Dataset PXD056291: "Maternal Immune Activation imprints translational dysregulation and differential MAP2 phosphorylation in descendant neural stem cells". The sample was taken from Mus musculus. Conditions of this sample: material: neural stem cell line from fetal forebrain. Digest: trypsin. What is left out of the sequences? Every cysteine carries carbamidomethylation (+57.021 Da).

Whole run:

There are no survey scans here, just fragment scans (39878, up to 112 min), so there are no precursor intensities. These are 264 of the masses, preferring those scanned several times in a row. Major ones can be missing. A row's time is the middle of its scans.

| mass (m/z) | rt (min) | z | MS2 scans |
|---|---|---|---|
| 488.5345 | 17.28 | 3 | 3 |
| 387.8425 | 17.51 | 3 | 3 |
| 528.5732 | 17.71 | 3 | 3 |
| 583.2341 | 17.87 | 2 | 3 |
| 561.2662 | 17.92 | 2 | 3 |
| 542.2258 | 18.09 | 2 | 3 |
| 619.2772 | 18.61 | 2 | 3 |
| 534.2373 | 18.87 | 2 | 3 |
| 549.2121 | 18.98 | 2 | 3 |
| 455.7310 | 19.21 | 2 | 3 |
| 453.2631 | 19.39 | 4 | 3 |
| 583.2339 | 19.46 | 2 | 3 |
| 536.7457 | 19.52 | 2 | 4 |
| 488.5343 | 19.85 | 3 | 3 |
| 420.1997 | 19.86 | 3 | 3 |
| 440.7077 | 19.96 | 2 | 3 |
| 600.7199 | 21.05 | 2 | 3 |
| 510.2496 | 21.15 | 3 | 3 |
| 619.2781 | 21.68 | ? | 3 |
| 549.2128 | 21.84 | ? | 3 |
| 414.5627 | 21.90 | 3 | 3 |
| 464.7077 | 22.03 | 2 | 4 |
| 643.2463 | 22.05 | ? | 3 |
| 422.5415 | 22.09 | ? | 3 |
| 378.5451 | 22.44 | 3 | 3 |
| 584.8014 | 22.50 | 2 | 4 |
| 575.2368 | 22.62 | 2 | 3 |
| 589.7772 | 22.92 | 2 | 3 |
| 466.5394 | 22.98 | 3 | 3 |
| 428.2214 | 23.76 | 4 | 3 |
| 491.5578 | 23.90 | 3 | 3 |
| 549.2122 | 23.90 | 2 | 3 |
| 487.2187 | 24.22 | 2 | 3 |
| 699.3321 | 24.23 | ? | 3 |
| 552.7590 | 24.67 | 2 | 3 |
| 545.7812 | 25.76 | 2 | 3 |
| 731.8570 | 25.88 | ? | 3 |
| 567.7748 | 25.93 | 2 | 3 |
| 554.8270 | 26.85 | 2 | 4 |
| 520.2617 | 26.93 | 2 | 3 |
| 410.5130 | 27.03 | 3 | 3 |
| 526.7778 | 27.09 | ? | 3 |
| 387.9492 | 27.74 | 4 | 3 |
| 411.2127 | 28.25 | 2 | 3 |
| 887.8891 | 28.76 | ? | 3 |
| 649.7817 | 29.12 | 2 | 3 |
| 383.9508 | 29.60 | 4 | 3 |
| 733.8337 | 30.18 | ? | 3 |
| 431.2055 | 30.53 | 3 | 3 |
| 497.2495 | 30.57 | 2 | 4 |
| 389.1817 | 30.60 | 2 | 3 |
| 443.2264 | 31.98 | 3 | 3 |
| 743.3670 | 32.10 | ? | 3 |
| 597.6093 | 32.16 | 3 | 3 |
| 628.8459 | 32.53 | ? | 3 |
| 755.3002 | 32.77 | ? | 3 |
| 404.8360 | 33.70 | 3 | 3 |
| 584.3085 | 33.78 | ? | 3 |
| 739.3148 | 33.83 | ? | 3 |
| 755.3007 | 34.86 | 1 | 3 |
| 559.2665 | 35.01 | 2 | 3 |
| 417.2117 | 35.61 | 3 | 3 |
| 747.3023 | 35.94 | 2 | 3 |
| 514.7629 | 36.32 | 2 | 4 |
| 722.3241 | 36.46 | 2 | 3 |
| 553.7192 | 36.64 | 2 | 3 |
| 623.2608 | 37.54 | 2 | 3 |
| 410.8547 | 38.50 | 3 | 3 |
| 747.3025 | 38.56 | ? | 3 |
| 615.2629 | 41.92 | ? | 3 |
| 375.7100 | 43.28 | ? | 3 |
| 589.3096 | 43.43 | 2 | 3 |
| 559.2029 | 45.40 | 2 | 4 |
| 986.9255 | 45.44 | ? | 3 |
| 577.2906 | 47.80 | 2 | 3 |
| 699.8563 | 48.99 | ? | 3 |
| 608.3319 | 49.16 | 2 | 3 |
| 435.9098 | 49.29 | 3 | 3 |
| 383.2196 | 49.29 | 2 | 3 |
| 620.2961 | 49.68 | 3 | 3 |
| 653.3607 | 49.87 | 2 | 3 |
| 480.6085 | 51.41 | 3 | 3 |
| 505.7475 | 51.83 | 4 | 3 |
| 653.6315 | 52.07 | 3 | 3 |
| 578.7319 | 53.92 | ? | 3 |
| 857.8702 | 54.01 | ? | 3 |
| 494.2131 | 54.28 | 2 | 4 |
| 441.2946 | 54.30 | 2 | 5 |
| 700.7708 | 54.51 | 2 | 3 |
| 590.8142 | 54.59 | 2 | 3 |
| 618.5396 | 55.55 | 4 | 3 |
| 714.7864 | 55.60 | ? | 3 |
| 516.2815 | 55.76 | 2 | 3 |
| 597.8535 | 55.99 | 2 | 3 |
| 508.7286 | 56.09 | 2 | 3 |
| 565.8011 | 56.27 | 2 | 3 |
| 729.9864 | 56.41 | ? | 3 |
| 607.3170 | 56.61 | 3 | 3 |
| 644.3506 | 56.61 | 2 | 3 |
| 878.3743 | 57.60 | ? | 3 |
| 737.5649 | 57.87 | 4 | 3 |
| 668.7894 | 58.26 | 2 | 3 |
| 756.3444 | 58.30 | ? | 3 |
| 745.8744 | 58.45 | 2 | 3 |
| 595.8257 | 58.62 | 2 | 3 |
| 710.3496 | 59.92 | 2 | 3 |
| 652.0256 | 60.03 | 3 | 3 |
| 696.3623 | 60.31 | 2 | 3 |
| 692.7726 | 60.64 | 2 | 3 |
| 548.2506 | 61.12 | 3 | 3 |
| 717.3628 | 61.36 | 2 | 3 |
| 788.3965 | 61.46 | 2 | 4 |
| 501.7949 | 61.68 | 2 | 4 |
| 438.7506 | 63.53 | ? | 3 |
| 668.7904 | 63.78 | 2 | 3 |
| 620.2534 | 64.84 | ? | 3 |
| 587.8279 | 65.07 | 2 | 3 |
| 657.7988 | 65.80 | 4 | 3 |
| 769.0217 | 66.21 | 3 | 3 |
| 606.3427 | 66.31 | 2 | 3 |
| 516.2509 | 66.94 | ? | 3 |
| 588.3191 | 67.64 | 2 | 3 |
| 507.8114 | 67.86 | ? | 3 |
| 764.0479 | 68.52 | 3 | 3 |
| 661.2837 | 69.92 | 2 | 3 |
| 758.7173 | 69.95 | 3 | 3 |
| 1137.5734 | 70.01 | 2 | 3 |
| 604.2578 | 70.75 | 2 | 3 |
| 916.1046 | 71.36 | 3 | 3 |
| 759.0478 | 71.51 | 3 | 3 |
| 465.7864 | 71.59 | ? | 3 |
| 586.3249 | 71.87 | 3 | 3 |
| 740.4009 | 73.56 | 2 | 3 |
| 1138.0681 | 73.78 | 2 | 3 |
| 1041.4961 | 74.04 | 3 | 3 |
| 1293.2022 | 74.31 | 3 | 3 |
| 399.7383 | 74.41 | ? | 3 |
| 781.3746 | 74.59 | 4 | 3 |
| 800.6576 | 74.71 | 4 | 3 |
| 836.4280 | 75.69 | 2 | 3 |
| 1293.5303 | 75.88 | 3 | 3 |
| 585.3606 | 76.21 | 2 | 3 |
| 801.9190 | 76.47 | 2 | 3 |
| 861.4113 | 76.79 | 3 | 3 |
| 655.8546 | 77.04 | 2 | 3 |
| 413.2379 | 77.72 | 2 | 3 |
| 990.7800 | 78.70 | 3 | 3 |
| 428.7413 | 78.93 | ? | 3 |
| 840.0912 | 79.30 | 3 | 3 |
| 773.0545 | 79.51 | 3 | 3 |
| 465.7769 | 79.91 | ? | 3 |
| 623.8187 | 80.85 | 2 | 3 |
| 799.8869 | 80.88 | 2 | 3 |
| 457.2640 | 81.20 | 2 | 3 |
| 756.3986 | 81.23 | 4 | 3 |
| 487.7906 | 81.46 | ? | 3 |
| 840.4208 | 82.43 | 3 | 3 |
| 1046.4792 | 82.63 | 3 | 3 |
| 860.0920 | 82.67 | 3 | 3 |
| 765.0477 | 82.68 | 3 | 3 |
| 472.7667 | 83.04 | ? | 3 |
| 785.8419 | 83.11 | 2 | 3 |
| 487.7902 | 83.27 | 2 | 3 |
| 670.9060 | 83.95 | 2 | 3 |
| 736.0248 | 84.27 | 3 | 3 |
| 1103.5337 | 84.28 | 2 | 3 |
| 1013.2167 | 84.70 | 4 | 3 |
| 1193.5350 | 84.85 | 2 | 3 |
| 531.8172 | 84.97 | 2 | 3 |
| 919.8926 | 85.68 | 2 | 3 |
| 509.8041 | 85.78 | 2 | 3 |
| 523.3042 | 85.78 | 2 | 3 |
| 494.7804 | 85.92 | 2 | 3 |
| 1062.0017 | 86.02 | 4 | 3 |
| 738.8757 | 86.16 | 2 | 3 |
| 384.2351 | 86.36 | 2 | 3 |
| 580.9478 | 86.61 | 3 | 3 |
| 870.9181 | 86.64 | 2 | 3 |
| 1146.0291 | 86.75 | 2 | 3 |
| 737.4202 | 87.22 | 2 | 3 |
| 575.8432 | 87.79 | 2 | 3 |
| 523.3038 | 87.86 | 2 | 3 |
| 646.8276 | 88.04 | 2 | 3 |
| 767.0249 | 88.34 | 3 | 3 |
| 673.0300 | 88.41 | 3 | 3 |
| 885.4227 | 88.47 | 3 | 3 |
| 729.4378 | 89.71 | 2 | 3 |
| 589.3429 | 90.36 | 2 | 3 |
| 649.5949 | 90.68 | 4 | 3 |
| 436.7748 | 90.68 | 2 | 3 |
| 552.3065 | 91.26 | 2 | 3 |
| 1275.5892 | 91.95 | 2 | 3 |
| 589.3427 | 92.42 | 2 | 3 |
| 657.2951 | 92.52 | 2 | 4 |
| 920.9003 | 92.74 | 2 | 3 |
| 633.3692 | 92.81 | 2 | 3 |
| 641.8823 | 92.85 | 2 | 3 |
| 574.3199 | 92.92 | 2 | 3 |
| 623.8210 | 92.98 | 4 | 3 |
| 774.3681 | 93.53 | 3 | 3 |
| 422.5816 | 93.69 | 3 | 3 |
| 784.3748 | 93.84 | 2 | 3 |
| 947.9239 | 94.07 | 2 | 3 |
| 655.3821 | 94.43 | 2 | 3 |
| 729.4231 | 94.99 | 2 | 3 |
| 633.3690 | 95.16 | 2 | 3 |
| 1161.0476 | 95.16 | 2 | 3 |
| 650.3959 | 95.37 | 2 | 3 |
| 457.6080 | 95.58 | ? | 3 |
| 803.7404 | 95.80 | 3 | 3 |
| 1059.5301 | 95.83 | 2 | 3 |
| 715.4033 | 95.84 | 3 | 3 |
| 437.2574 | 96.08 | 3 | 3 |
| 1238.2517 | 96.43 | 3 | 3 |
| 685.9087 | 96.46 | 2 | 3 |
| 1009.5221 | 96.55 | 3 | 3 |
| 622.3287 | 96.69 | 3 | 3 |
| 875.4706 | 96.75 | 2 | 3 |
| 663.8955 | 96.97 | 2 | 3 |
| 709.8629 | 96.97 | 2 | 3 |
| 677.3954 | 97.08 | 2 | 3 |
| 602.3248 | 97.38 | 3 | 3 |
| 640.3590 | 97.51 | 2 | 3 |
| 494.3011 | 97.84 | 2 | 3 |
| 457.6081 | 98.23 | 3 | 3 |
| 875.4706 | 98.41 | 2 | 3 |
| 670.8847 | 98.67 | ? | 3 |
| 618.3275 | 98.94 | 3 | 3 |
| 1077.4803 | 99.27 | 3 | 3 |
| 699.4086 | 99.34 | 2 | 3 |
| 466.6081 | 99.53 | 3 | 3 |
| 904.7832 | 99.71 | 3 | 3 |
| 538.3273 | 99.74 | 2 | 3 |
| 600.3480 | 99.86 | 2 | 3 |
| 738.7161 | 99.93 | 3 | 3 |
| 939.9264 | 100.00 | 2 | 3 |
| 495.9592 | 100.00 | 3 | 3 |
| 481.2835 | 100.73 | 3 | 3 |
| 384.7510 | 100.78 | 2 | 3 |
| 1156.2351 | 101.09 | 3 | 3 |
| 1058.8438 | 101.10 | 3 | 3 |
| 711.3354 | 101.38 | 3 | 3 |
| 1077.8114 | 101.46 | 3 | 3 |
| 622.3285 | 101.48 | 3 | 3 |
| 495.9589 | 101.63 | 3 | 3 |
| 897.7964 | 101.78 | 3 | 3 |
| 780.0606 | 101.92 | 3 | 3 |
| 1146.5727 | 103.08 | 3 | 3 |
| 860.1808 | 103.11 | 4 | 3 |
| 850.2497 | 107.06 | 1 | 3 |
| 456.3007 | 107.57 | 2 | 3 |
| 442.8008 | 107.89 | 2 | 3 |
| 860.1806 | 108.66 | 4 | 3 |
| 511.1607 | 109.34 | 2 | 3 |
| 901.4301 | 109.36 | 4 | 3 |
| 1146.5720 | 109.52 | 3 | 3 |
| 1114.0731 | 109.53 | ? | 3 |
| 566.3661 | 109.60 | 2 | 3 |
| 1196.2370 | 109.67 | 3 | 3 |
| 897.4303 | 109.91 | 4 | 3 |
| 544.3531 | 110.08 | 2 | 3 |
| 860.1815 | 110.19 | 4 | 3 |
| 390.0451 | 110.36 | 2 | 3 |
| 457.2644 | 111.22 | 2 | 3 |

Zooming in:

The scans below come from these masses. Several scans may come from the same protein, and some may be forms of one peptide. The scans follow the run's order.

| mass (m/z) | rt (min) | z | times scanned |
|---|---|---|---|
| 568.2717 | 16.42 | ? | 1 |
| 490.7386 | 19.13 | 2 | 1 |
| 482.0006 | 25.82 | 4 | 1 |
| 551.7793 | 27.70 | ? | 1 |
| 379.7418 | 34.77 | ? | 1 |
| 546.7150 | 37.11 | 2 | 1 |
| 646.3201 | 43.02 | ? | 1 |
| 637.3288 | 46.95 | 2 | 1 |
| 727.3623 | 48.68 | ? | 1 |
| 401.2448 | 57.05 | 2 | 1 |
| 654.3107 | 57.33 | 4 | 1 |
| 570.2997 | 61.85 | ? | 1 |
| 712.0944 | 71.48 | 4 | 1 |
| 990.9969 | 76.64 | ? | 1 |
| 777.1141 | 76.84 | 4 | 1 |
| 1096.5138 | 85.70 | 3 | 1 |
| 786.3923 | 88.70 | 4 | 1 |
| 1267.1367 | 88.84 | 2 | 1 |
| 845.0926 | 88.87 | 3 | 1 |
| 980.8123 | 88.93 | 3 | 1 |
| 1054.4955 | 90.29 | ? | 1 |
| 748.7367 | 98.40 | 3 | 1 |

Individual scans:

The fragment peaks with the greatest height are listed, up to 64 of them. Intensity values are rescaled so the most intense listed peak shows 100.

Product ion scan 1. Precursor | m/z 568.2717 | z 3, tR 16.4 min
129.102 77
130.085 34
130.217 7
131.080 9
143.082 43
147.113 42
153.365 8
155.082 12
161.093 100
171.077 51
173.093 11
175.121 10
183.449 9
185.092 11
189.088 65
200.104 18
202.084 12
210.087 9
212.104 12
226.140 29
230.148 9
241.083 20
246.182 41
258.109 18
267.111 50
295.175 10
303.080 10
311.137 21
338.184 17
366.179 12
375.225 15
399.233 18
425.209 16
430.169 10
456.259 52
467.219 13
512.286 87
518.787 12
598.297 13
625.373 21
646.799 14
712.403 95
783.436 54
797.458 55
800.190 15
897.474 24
Possible peptides:
- TSTSNSNNNASLHEVK: 0.99
Protein: Girdin (Ccdc88a, Q5SNZ0)
Assignments:
  161.093 a2
  712.403 y6
  512.286 y4
  129.102 y1-H2O
  189.088 b2
  783.436 y7
  171.077 b2-H2O
  267.111 int(HE)
  147.113 y1
  246.182 y2
  130.085 y1-NH3
  897.474 y8
  625.373 y5
  338.184 int(SLH)
  375.225 y3
  598.297 y11-NH3++
  202.084 int(SN)
  366.179 int(HEV)
  430.169 int(NSNN)

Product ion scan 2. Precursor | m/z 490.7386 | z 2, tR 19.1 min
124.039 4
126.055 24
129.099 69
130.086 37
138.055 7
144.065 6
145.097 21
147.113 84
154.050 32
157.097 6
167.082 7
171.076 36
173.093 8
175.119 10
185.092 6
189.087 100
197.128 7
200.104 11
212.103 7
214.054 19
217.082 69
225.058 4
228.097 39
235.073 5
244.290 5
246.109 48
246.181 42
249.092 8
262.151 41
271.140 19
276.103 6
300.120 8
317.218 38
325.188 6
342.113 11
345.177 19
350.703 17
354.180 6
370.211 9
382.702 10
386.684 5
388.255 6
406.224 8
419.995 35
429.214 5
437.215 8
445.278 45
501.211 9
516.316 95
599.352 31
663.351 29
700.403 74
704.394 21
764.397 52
Possible peptides:
- SETM[Oxidation]AGAAVK: 0.99
Protein: NAD(P)H-hydrate epimerase (Naxe, Q8K4Z3)
Assignments:
  189.087 a2
  516.316 y6
  147.113 y1
  700.403 y8-CH4SO
  217.082 b2
  764.397 y8
  445.278 y5
  246.181 y2
  317.218 y3
  130.086 y1-NH3
  599.352 y7-CH4SO
  663.351 y7
  271.140 int(AGAA)
  350.703 y8-CH4SO++
  200.104 int(AGA)
  382.702 y8++
  300.120 b3-H2O
  249.092 int(TM[Oxidation])
  276.103 int(M[Oxidation]AG)
  388.255 y4

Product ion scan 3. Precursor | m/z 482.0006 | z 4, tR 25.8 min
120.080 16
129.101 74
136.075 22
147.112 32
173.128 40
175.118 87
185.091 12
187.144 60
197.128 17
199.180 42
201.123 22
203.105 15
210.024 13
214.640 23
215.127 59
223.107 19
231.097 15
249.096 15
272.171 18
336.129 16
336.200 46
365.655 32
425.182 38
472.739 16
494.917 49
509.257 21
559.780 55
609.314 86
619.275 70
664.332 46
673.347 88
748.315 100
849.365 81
Possible peptides:
- LLSEHQVTSSGDKDRPR: 0.99
Protein: Tyrosine-protein kinase ABL2 (Abl2, Q4JIM5)
Assignments:
  673.347 y12++
  175.118 y1
  609.314 y11++
  559.780 y10++
  494.917 y13+++
  336.200 y5++
  664.332 y12-H2O++
  199.180 a2
  173.128 int(LS-CO)
  214.640 y3++
  201.123 int(LS)
  509.257 y9++
  272.171 y2

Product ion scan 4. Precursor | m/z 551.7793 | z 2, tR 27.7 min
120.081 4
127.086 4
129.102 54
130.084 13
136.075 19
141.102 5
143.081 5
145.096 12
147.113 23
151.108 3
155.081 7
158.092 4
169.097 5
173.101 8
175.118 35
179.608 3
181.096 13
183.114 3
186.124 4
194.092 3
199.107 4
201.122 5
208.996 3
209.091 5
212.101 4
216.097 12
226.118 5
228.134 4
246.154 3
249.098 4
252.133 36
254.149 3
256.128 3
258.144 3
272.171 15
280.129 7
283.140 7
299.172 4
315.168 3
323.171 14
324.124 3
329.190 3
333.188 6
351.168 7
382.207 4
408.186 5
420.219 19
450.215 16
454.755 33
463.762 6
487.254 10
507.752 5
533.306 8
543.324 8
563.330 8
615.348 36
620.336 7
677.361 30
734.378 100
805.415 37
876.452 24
Possible peptides:
- EPAAGGSLSGTR: 0.99
Protein: TBC1 domain family member 10A (Tbc1d10a, P58802)
Assignments:
  734.378 y8
  805.415 y9
  175.118 y1
  677.361 y7
  876.452 y10
  420.219 y4
  487.254 y11++
  533.306 y5
  351.168 b4-H2O
  620.336 y6
  280.129 b3-H2O
  333.188 y3
  143.081 int(AA)
  141.102 int(PA-CO)
  209.091 b2-H2O
  201.122 int(SL)
  408.186 b5-H2O
  169.097 int(PA)
  158.092 y1-NH3
  199.107 a2
  183.114 int(SL-H2O)
  315.168 int(GGSL)
  258.144 int(GSL)

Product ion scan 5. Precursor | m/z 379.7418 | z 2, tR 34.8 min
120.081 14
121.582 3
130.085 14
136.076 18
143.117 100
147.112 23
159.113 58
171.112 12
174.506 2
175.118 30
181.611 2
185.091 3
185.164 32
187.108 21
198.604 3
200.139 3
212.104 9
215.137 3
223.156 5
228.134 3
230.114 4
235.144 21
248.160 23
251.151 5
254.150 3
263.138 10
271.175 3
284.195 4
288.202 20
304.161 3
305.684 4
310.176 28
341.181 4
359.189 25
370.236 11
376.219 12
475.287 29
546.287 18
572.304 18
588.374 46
Possible peptides:
- GILVQTK: 0.99
Protein: Histone H1.2 (H1-2, P15864)
Assignments:
  143.117 a2
  588.374 y5
  475.287 y4
  359.189 y3-NH3
  248.160 y2
  147.112 y1
  130.085 y1-NH3
  171.112 b2
  376.219 y3
  212.104 int(QT-H2O)
  230.114 int(QT)
  284.195 b3
  228.134 int(VQ)
  200.139 int(VQ-CO)

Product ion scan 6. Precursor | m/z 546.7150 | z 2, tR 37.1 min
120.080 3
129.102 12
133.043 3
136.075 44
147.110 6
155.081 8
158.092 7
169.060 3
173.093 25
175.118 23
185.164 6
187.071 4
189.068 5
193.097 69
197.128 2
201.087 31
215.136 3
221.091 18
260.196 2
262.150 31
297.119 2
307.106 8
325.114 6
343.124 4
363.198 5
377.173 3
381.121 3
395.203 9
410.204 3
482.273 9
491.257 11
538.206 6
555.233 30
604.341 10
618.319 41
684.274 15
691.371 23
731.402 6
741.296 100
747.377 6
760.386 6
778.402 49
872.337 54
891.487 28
Possible peptides:
- GYMGECGYR: 0.99
Protein: Alanine aminotransferase 2 (Gpt2, Q8BGT5)
Assignments:
  741.296 y6
  193.097 a2
  872.337 y7
  136.075 Y immonium
  555.233 y4
  175.118 y1
  221.091 b2
  684.274 y5
  395.203 y3
  158.092 y1-NH3
  189.068 int(MG)
  187.071 int(GE)
  133.043 C(cam) immonium
  381.121 int(CGY)
  169.060 int(GE-H2O)
Looks chimeric with: AELSSLQTSR (2+), giving b2 201.087, y2 262.150, y3 363.198, y4 491.257, y5 604.341, y6 691.371, y7 778.402, y8 891.487

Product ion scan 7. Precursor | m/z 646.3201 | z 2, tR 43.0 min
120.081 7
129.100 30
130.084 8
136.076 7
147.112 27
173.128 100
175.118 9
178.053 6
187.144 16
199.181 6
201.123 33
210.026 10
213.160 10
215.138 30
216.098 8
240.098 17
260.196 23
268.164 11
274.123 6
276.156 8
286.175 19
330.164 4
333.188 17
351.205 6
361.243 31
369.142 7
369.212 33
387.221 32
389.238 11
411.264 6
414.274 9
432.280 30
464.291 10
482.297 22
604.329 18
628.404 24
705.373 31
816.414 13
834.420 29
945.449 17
Possible peptides:
- SLEQETSQLEK: 0.99
Protein: Girdin (Ccdc88a, Q5SNZ0)
Assignments:
  173.128 a2
  201.123 b2
  705.373 y6
  834.420 y7
  147.112 y1
  604.329 y5
  945.449 y8-NH3
  816.414 y7-H2O
  389.238 y3
  130.084 y1-NH3
  276.156 y2
  216.098 int(SQ)
  330.164 b3

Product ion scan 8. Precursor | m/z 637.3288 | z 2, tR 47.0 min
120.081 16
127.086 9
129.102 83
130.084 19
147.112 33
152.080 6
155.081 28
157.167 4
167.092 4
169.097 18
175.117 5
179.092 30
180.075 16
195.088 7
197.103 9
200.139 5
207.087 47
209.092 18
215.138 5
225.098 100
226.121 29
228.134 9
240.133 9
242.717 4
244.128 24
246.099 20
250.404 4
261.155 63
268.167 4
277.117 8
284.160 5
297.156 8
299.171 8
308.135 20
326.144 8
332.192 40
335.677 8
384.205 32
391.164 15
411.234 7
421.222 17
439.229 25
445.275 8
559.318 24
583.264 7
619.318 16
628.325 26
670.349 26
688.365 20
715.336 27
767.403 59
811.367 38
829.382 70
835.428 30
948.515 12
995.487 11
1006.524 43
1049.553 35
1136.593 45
Possible peptides: no confident match

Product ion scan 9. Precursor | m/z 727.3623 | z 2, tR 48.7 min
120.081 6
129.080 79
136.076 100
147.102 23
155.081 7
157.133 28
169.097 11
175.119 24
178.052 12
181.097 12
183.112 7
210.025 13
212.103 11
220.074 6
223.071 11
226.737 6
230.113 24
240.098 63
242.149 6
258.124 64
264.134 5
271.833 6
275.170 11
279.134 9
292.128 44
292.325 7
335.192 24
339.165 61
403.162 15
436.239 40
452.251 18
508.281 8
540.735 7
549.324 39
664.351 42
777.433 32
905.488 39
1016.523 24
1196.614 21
Possible peptides:
- EQYQQLDITSTK: 0.99
Protein: Girdin (Ccdc88a, Q5SNZ0)
Assignments:
  136.076 Y immonium
  240.098 b2-H2O
  292.128 int(QY)
  664.351 y6
  436.239 y4
  905.488 y8
  549.324 y5
  777.433 y7
  230.113 a2
  335.192 y3
  1016.523 y9-NH3
  1196.614 y10
  403.162 b3-H2O
  242.149 int(QL)
  264.134 int(QY-CO)

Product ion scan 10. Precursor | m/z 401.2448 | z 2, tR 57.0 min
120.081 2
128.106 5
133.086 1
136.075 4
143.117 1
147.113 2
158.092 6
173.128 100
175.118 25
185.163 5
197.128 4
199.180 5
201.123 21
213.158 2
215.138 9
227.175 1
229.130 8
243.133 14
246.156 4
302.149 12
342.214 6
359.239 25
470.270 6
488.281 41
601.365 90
Possible peptides:
- SLLELAR: 0.99
Protein: Nuclear autoantigenic sperm protein (Nasp, Q99MD9)
Assignments:
  173.128 a2
  601.365 y5
  488.281 y4
  359.239 y3
  175.118 y1
  201.123 b2
  243.133 int(LE)
  215.138 int(LE-CO)
  229.130 y2-NH3
  470.270 y4-H2O
  342.214 y3-NH3
  158.092 y1-NH3
  199.180 int(LL-CO)
  246.156 y2
  227.175 int(LL)

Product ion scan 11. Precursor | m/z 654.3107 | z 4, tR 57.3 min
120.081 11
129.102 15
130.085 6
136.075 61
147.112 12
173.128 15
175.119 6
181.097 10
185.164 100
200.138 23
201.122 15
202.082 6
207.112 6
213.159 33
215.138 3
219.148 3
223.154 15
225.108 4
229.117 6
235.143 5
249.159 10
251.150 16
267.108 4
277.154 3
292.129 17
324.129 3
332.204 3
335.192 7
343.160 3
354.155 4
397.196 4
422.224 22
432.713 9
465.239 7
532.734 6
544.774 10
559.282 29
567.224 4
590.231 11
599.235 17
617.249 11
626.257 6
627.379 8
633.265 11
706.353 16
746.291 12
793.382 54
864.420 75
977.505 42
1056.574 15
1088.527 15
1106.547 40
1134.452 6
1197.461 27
Possible peptides:
- VLYQMGHEYSSNVELASFHSTSK: 0.90
Protein: Alanine aminotransferase 2 (Gpt2, Q8BGT5)
Assignments:
  185.164 a2
  864.420 y8
  136.075 Y immonium
  793.382 y7
  977.505 y9
  1106.547 y10
  213.159 b2
  559.282 y5
  422.224 y4
  292.129 int(YQ)
  706.353 y6
  129.102 y1-H2O
  1088.527 y10-H2O
  201.122 int(VE-CO)
  147.112 y1
  120.081 F immonium
  544.774 y10-H2O++
  249.159 int(LY-CO)
  432.713 y8++
  335.192 y3
  130.085 y1-NH3
  202.082 int(SN)
  229.117 int(VE)
  397.196 y7++
  267.108 int(HE)
  324.129 int(GHE)
  277.154 int(LY)
  343.160 int(NVE)

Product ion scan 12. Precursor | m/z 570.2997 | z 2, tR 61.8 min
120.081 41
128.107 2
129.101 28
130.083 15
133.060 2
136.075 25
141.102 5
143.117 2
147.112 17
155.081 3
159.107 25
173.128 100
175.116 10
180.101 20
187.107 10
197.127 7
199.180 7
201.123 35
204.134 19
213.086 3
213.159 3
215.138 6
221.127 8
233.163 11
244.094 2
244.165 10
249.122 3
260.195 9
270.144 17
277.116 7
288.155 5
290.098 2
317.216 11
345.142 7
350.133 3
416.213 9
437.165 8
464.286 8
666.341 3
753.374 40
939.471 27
Possible peptides:
- SLSVSSDFLGK: 0.99
Protein: Girdin (Ccdc88a, Q5SNZ0)
Assignments:
  173.128 a2
  120.081 F immonium
  753.374 y7
  201.123 b2
  129.101 y1-H2O
  939.471 y9
  204.134 y2
  270.144 b3-H2O
  147.112 y1
  317.216 y3
  187.107 y2-NH3
  464.286 y4
  437.165 int(SSDF)
  288.155 b3
  666.341 y6
  350.133 int(SDF)
  290.098 int(SSD)

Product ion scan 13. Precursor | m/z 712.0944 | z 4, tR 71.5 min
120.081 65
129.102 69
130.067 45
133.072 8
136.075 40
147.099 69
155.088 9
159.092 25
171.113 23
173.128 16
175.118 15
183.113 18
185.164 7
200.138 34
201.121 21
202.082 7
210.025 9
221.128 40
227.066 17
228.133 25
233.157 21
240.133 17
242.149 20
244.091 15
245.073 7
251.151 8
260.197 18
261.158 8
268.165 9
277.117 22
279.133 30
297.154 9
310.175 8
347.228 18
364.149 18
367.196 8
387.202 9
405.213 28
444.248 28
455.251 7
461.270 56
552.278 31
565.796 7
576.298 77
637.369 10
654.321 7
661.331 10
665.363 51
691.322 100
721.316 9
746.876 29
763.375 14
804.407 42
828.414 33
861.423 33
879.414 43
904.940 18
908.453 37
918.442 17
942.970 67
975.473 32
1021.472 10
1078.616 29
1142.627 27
Possible peptides:
- KFEFIQDESGGDKEFLGNLDN[Deamidated]NSLK: 0.90
- KFEFIQDESGGDKEFLGNLDNN[Deamidated]SLK: 0.05
The site of the modification is ambiguous.
Protein: Lactadherin (Mfge8, P21956)
Assignments under the best match:
  691.322 y6
  576.298 y5
  129.102 y1-H2O
  120.081 F immonium
  461.270 y4
  665.363 b5
  879.414 b15++
  804.407 y7
  908.453 b7
  200.138 int(NL-CO)
  861.423 y16++
  975.473 y9
  552.278 b4
  746.876 y13++
  444.248 y4-NH3
  405.213 b3
  228.133 int(NL)
  171.113 int(LG)
  277.117 int(FE)
  201.121 int(SL)
  242.149 int(IQ)
  260.197 y2
  347.228 y3
  904.940 y17++
  183.113 int(SL-H2O)
  918.442 y8
  173.128 int(SL-CO)
  244.091 int(QD)
  637.369 a5
  1021.472 b18++
  387.202 b3-H2O
  261.158 int(FI)
  202.082 int(NS)

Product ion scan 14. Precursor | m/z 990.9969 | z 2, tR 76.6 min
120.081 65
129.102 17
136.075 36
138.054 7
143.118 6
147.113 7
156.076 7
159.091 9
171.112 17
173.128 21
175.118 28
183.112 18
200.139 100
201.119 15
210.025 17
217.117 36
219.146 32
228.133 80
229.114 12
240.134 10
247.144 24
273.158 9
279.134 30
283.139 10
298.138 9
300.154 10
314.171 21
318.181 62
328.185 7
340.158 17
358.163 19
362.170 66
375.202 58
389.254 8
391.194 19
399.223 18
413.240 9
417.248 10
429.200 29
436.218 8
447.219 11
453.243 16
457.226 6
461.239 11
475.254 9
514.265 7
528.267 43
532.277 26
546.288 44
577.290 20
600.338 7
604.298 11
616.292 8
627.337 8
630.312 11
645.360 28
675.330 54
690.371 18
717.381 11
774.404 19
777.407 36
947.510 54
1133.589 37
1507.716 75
Possible peptides:
- NIFVNGTTGEGLSLSVSER selected as M+1: 0.90
Assignments:
  200.139 a2
  228.133 b2
  120.081 F immonium
  375.202 b3
  947.510 y9
  1133.589 y11
  777.407 y7
  175.118 y1
  577.290 y5
  391.194 y3
  690.371 y6
  300.154 int(EGL)

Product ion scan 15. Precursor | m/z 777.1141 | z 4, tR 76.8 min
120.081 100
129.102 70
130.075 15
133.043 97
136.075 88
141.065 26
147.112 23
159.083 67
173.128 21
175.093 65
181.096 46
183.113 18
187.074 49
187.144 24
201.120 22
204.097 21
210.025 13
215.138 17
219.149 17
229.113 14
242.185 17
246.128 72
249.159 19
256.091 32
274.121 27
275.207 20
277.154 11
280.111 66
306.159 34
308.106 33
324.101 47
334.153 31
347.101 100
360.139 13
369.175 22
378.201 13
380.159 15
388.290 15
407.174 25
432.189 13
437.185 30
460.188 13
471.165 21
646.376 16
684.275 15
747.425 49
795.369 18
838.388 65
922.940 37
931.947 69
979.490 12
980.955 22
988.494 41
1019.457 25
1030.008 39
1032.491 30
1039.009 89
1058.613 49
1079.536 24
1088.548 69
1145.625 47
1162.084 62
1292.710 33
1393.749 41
Possible peptides:
- GECLYCFVTLCDGHTFSPTLTEELKK: 0.99
Protein: Acetyl-coenzyme A synthetase, cytoplasmic (Acss2, Q9QXG4)
Assignments:
  120.081 F immonium
  347.101 b3
  133.043 C(cam) immonium
  1039.009 y18++
  136.075 Y immonium
  246.128 int(CL-CO)
  129.102 y1-H2O
  931.947 y16++
  1088.548 y19++
  280.111 int(CF-CO)
  1162.084 y20++
  187.074 b2
  747.425 y6
  1058.613 y9
  324.101 int(YC)
  1145.625 y10
  988.494 y17++
  1393.749 y12
  1030.008 y18-H2O++
  922.940 y16-H2O++
  308.106 int(CF)
  1292.710 y11
  437.185 int(CLY)
  274.121 int(CL)
  407.174 int(CFV)
  1079.536 y19-H2O++
  187.144 int(TL-CO)
  147.112 y1
  471.165 int(YCF)
  275.207 y2
  249.159 int(LY-CO)
  242.185 int(LK)
  215.138 int(TL)
  646.376 y5
  388.290 y3
  460.188 b4
  360.139 int(TEE)
  432.189 a4
  979.490 y17-H2O++
  277.154 int(LY)

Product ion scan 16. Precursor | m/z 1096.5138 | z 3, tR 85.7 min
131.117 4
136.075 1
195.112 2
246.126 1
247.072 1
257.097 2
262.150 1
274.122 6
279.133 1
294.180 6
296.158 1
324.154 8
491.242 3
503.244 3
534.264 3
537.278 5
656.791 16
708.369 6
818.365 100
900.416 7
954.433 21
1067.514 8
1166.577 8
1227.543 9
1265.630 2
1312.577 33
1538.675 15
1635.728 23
Possible peptides:
- LCPPVSGQAAMDIVVNPPEPGEESFEQFSR: 0.90
Protein: Alanine aminotransferase 2 (Gpt2, Q8BGT5)
Assignments:
  818.365 y14++
  1312.577 y11
  1635.728 y14
  656.791 y11++
  1538.675 y13
  1227.543 b12
  324.154 int(PPE)
  900.416 y7
  274.122 b2
  294.180 int(PPV)
  537.278 y4
  195.112 int(PP)
  246.126 a2
  262.150 y2
  247.072 int(MD)

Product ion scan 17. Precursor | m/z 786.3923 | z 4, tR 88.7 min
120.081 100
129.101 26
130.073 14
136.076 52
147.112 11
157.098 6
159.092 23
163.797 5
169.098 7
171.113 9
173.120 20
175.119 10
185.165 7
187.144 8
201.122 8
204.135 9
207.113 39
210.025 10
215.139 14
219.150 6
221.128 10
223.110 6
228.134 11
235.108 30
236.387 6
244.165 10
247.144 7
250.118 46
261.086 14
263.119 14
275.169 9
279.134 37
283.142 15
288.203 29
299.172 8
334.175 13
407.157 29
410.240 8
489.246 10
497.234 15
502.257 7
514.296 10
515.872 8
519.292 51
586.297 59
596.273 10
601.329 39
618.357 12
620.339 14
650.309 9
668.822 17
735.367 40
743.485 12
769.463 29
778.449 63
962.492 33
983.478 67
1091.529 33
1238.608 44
Possible peptides:
- KHNLYFEAAFDTPANVDLITFDTPFAGK: 0.90
Protein: Biotinidase (Btd, Q8CIF4)
Assignments:
  120.081 F immonium
  983.478 y9
  136.076 Y immonium
  519.292 y5
  735.367 y7
  129.101 y1-H2O
  668.822 b11++
  497.234 int(PANVD)
  283.142 int(PAN)
  620.339 y6
  147.112 y1
  204.135 y2
  275.169 y3
  247.144 b4++
  502.257 b8++

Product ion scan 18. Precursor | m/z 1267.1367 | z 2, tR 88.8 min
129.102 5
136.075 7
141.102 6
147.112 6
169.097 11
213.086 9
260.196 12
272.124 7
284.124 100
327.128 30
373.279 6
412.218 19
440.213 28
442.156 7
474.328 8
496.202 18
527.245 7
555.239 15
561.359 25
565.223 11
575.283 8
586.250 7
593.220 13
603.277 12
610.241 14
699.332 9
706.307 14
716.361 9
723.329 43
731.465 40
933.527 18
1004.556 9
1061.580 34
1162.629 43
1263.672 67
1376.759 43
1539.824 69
Possible peptides:
- DGVPADPDNIYLTTGASDGISTILK: 0.99
Protein: Alanine aminotransferase 2 (Gpt2, Q8BGT5)
Assignments:
  284.124 int(PAD)
  1539.824 y15
  1263.672 y13
  1162.629 y12
  1376.759 y14
  731.465 y7
  1061.580 y11
  327.128 int(PDN)
  440.213 b5
  561.359 y5
  412.218 a5
  496.202 int(PADPD)
  933.527 y9
  555.239 b6
  610.241 int(PADPDN)
  603.277 int(PDNIY)
  260.196 y2
  169.097 int(PA)
  213.086 int(DP)
  1004.556 y10
  716.361 int(PDNIYL)
  474.328 y4
  272.124 b3
  527.245 a6
  442.156 int(DPDN)
  136.075 Y immonium
  141.102 int(PA-CO)
  373.279 y3
  147.112 y1
  129.102 y1-H2O

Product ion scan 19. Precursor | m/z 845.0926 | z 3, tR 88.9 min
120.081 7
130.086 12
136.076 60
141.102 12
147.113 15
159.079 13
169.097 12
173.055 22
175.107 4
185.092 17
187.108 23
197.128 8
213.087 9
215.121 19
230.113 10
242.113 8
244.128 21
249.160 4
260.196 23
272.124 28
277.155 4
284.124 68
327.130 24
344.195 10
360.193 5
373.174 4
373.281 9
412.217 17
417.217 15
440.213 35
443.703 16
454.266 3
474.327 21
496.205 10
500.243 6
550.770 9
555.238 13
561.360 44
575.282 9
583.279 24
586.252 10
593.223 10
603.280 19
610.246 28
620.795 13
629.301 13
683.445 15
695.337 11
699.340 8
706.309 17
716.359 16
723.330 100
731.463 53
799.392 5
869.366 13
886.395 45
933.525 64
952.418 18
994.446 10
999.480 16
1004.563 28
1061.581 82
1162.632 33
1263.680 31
The same neutral mass as scan 18, at another charge and at about the same time. Shared peaks include scan 18's y4, y5, y7, y9, y10, y11, y12 and y13.
Possible peptides:
- DGVPADPDNIYLTTGASDGISTILK: 0.99
Protein: Alanine aminotransferase 2 (Gpt2, Q8BGT5)
Assignments:
  1061.581 y11
  284.124 int(PAD)
  933.525 y9
  136.076 Y immonium
  731.463 y7
  561.360 y5
  440.213 b5
  1162.632 y12
  1263.680 y13
  272.124 b3
  1004.563 y10
  610.246 int(PADPDN)
  327.130 int(PDN)
  260.196 y2
  173.055 b2
  474.327 y4
  244.128 a3
  603.280 int(PDNIY)
  185.092 int(DP-CO)
  412.217 a5
  716.359 int(PDNIYL)
  147.113 y1
  555.238 b6
  130.086 y1-NH3
  169.097 int(PA)
  141.102 int(PA-CO)
  496.205 int(PADPD)
  994.446 b10
  230.113 int(TGA)
  213.087 int(DP)
  373.281 y3
  197.128 int(VP)
  249.160 int(IY-CO)
  277.155 int(IY)
  373.174 int(SDGI)

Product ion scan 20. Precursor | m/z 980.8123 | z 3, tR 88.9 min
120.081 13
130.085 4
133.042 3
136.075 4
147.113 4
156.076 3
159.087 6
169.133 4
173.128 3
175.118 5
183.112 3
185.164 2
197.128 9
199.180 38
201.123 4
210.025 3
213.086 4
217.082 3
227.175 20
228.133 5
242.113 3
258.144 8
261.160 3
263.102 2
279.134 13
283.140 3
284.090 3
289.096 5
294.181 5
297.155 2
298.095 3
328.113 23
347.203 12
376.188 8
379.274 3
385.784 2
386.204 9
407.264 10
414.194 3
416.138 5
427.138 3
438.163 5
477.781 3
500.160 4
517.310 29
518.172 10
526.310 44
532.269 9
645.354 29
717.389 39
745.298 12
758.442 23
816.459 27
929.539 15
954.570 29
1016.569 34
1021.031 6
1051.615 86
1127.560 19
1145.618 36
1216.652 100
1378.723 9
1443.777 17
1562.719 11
Possible peptides:
- LLFDLVCHEFCQPDDPPVILQEQK: 0.90
Protein: Protein SAAL1 (Saal1, Q9D2C2)
Assignments:
  1051.615 y9
  526.310 y9++
  199.180 a2
  517.310 y9-H2O++
  954.570 y8
  645.354 y5
  328.113 int(PDD)
  758.442 y6
  227.175 b2
  1127.560 b9
  120.081 F immonium
  1562.719 b12
  407.264 int(PPVI)
  532.269 y4
  197.128 int(PV)
  1378.723 y12
  386.204 y3-H2O
  258.144 y2-NH3
  376.188 int(LFD)
  294.181 int(PPV)
  289.096 int(CQ)
  169.133 int(PV-CO)
  147.113 y1
  213.086 int(PD)
  130.085 y1-NH3
  298.095 int(CH)
  427.138 int(CHE)
  133.042 C(cam) immonium
  477.781 y8++
  261.160 int(LF)
  263.102 int(FD)

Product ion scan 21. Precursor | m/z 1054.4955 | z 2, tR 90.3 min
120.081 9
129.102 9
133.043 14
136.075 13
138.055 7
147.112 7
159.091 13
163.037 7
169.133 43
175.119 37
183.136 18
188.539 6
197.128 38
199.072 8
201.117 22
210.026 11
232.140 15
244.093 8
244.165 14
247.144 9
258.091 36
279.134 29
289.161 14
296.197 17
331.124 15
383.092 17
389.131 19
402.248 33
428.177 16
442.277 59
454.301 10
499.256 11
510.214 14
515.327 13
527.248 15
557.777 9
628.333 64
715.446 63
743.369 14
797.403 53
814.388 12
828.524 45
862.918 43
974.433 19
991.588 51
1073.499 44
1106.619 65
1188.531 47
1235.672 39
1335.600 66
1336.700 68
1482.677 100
Possible peptides:
- DTNPVVFFDVCADGEPLGR: 0.99
Protein: E3 SUMO-protein ligase RanBP2 (Ranbp2, Q9ERU9)
Assignments:
  1482.677 y13
  1335.600 y12
  628.333 y6
  442.277 y4
  1188.531 y11
  1073.499 y10
  175.119 y1
  974.433 y9
  296.197 int(PVV)
  428.177 b4
  232.140 y2
  527.248 b5
  331.124 b3
  510.214 b5-NH3
  133.043 C(cam) immonium
  743.369 y7
  120.081 F immonium
  199.072 b2-H2O
  244.093 int(ADG)

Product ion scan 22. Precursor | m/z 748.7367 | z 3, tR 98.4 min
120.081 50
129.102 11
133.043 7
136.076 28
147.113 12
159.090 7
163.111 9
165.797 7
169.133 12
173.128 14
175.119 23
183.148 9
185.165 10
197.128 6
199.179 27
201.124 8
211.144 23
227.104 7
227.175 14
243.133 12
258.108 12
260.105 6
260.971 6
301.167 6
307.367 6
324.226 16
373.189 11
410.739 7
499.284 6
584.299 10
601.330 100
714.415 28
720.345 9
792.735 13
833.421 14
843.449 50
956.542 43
Possible peptides:
- IMQEAFLVQEVIELPVTER: 0.90
Protein: TBC1 domain family member 10A (Tbc1d10a, P58802)
Assignments:
  601.330 y5
  843.449 y7
  120.081 F immonium
  956.542 y8
  714.415 y6
  211.144 int(LP)
  175.119 y1
  173.128 int(VT-CO)
  833.421 b7
  169.133 int(PV-CO)
  258.108 int(QE)
  243.133 int(IE)
  373.189 b3
  584.299 y5-NH3
  183.148 int(LP-CO)
  720.345 b6
  201.124 int(VT)
  260.105 int(MQ)
  301.167 y5++
  197.128 int(PV)

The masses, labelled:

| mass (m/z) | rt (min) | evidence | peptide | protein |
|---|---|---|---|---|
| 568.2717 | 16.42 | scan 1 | TSTSNSNNNASLHEVK | Ccdc88a |
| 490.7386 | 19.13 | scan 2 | SETM[Oxidation]AGAAVK | Naxe |
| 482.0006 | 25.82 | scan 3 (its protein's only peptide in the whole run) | LLSEHQVTSSGDKDRPR | Abl2 (rests on one peptide) |
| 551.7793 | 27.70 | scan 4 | EPAAGGSLSGTR | Tbc1d10a |
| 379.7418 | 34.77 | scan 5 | GILVQTK | H1-2 |
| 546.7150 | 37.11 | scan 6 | GYMGECGYR | Gpt2 |
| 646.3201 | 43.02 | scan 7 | SLEQETSQLEK | Ccdc88a |
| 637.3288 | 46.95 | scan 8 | unknown | - |
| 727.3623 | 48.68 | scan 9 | EQYQQLDITSTK | Ccdc88a |
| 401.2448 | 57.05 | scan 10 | SLLELAR | Nasp |
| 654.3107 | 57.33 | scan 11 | VLYQMGHEYSSNVELASFHSTSK | Gpt2 |
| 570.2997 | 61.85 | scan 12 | SLSVSSDFLGK | Ccdc88a |
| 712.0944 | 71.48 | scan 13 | KFEFIQDESGGDKEFLGNLDN[Deamidated]NSLK (site uncertain) | Mfge8 |
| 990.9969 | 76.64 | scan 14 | NIFVNGTTGEGLSLSVSER selected as M+1 | - |
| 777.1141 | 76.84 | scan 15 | GECLYCFVTLCDGHTFSPTLTEELKK | Acss2 |
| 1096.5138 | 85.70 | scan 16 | LCPPVSGQAAMDIVVNPPEPGEESFEQFSR | Gpt2 |
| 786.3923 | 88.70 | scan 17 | KHNLYFEAAFDTPANVDLITFDTPFAGK | Btd |
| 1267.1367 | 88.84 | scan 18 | DGVPADPDNIYLTTGASDGISTILK | Gpt2 |
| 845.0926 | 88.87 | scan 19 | DGVPADPDNIYLTTGASDGISTILK | Gpt2 |
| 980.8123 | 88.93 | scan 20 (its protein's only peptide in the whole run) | LLFDLVCHEFCQPDDPPVILQEQK | Saal1 (rests on one peptide) |
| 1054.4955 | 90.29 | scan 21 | DTNPVVFFDVCADGEPLGR | Ranbp2 |
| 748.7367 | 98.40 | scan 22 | IMQEAFLVQEVIELPVTER | Tbc1d10a |

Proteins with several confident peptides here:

- Scans 1, 7, 9 and 12: 4 peptides of Girdin (Ccdc88a, Q5SNZ0). These scans cover residues 819-829, 1294-1305, 1594-1609 and 1715-1725 of its 1873 residues.
- Scans 4 and 22: 2 peptides of TBC1 domain family member 10A (Tbc1d10a, P58802). These scans cover residues 12-23 and 341-359 of its 500 residues.
- Scans 6, 11, 16, 18 and 19: 4 peptides of Alanine aminotransferase 2 (Gpt2, Q8BGT5). These scans cover residues 171-195, 318-349 and 374-403 of its 522 residues.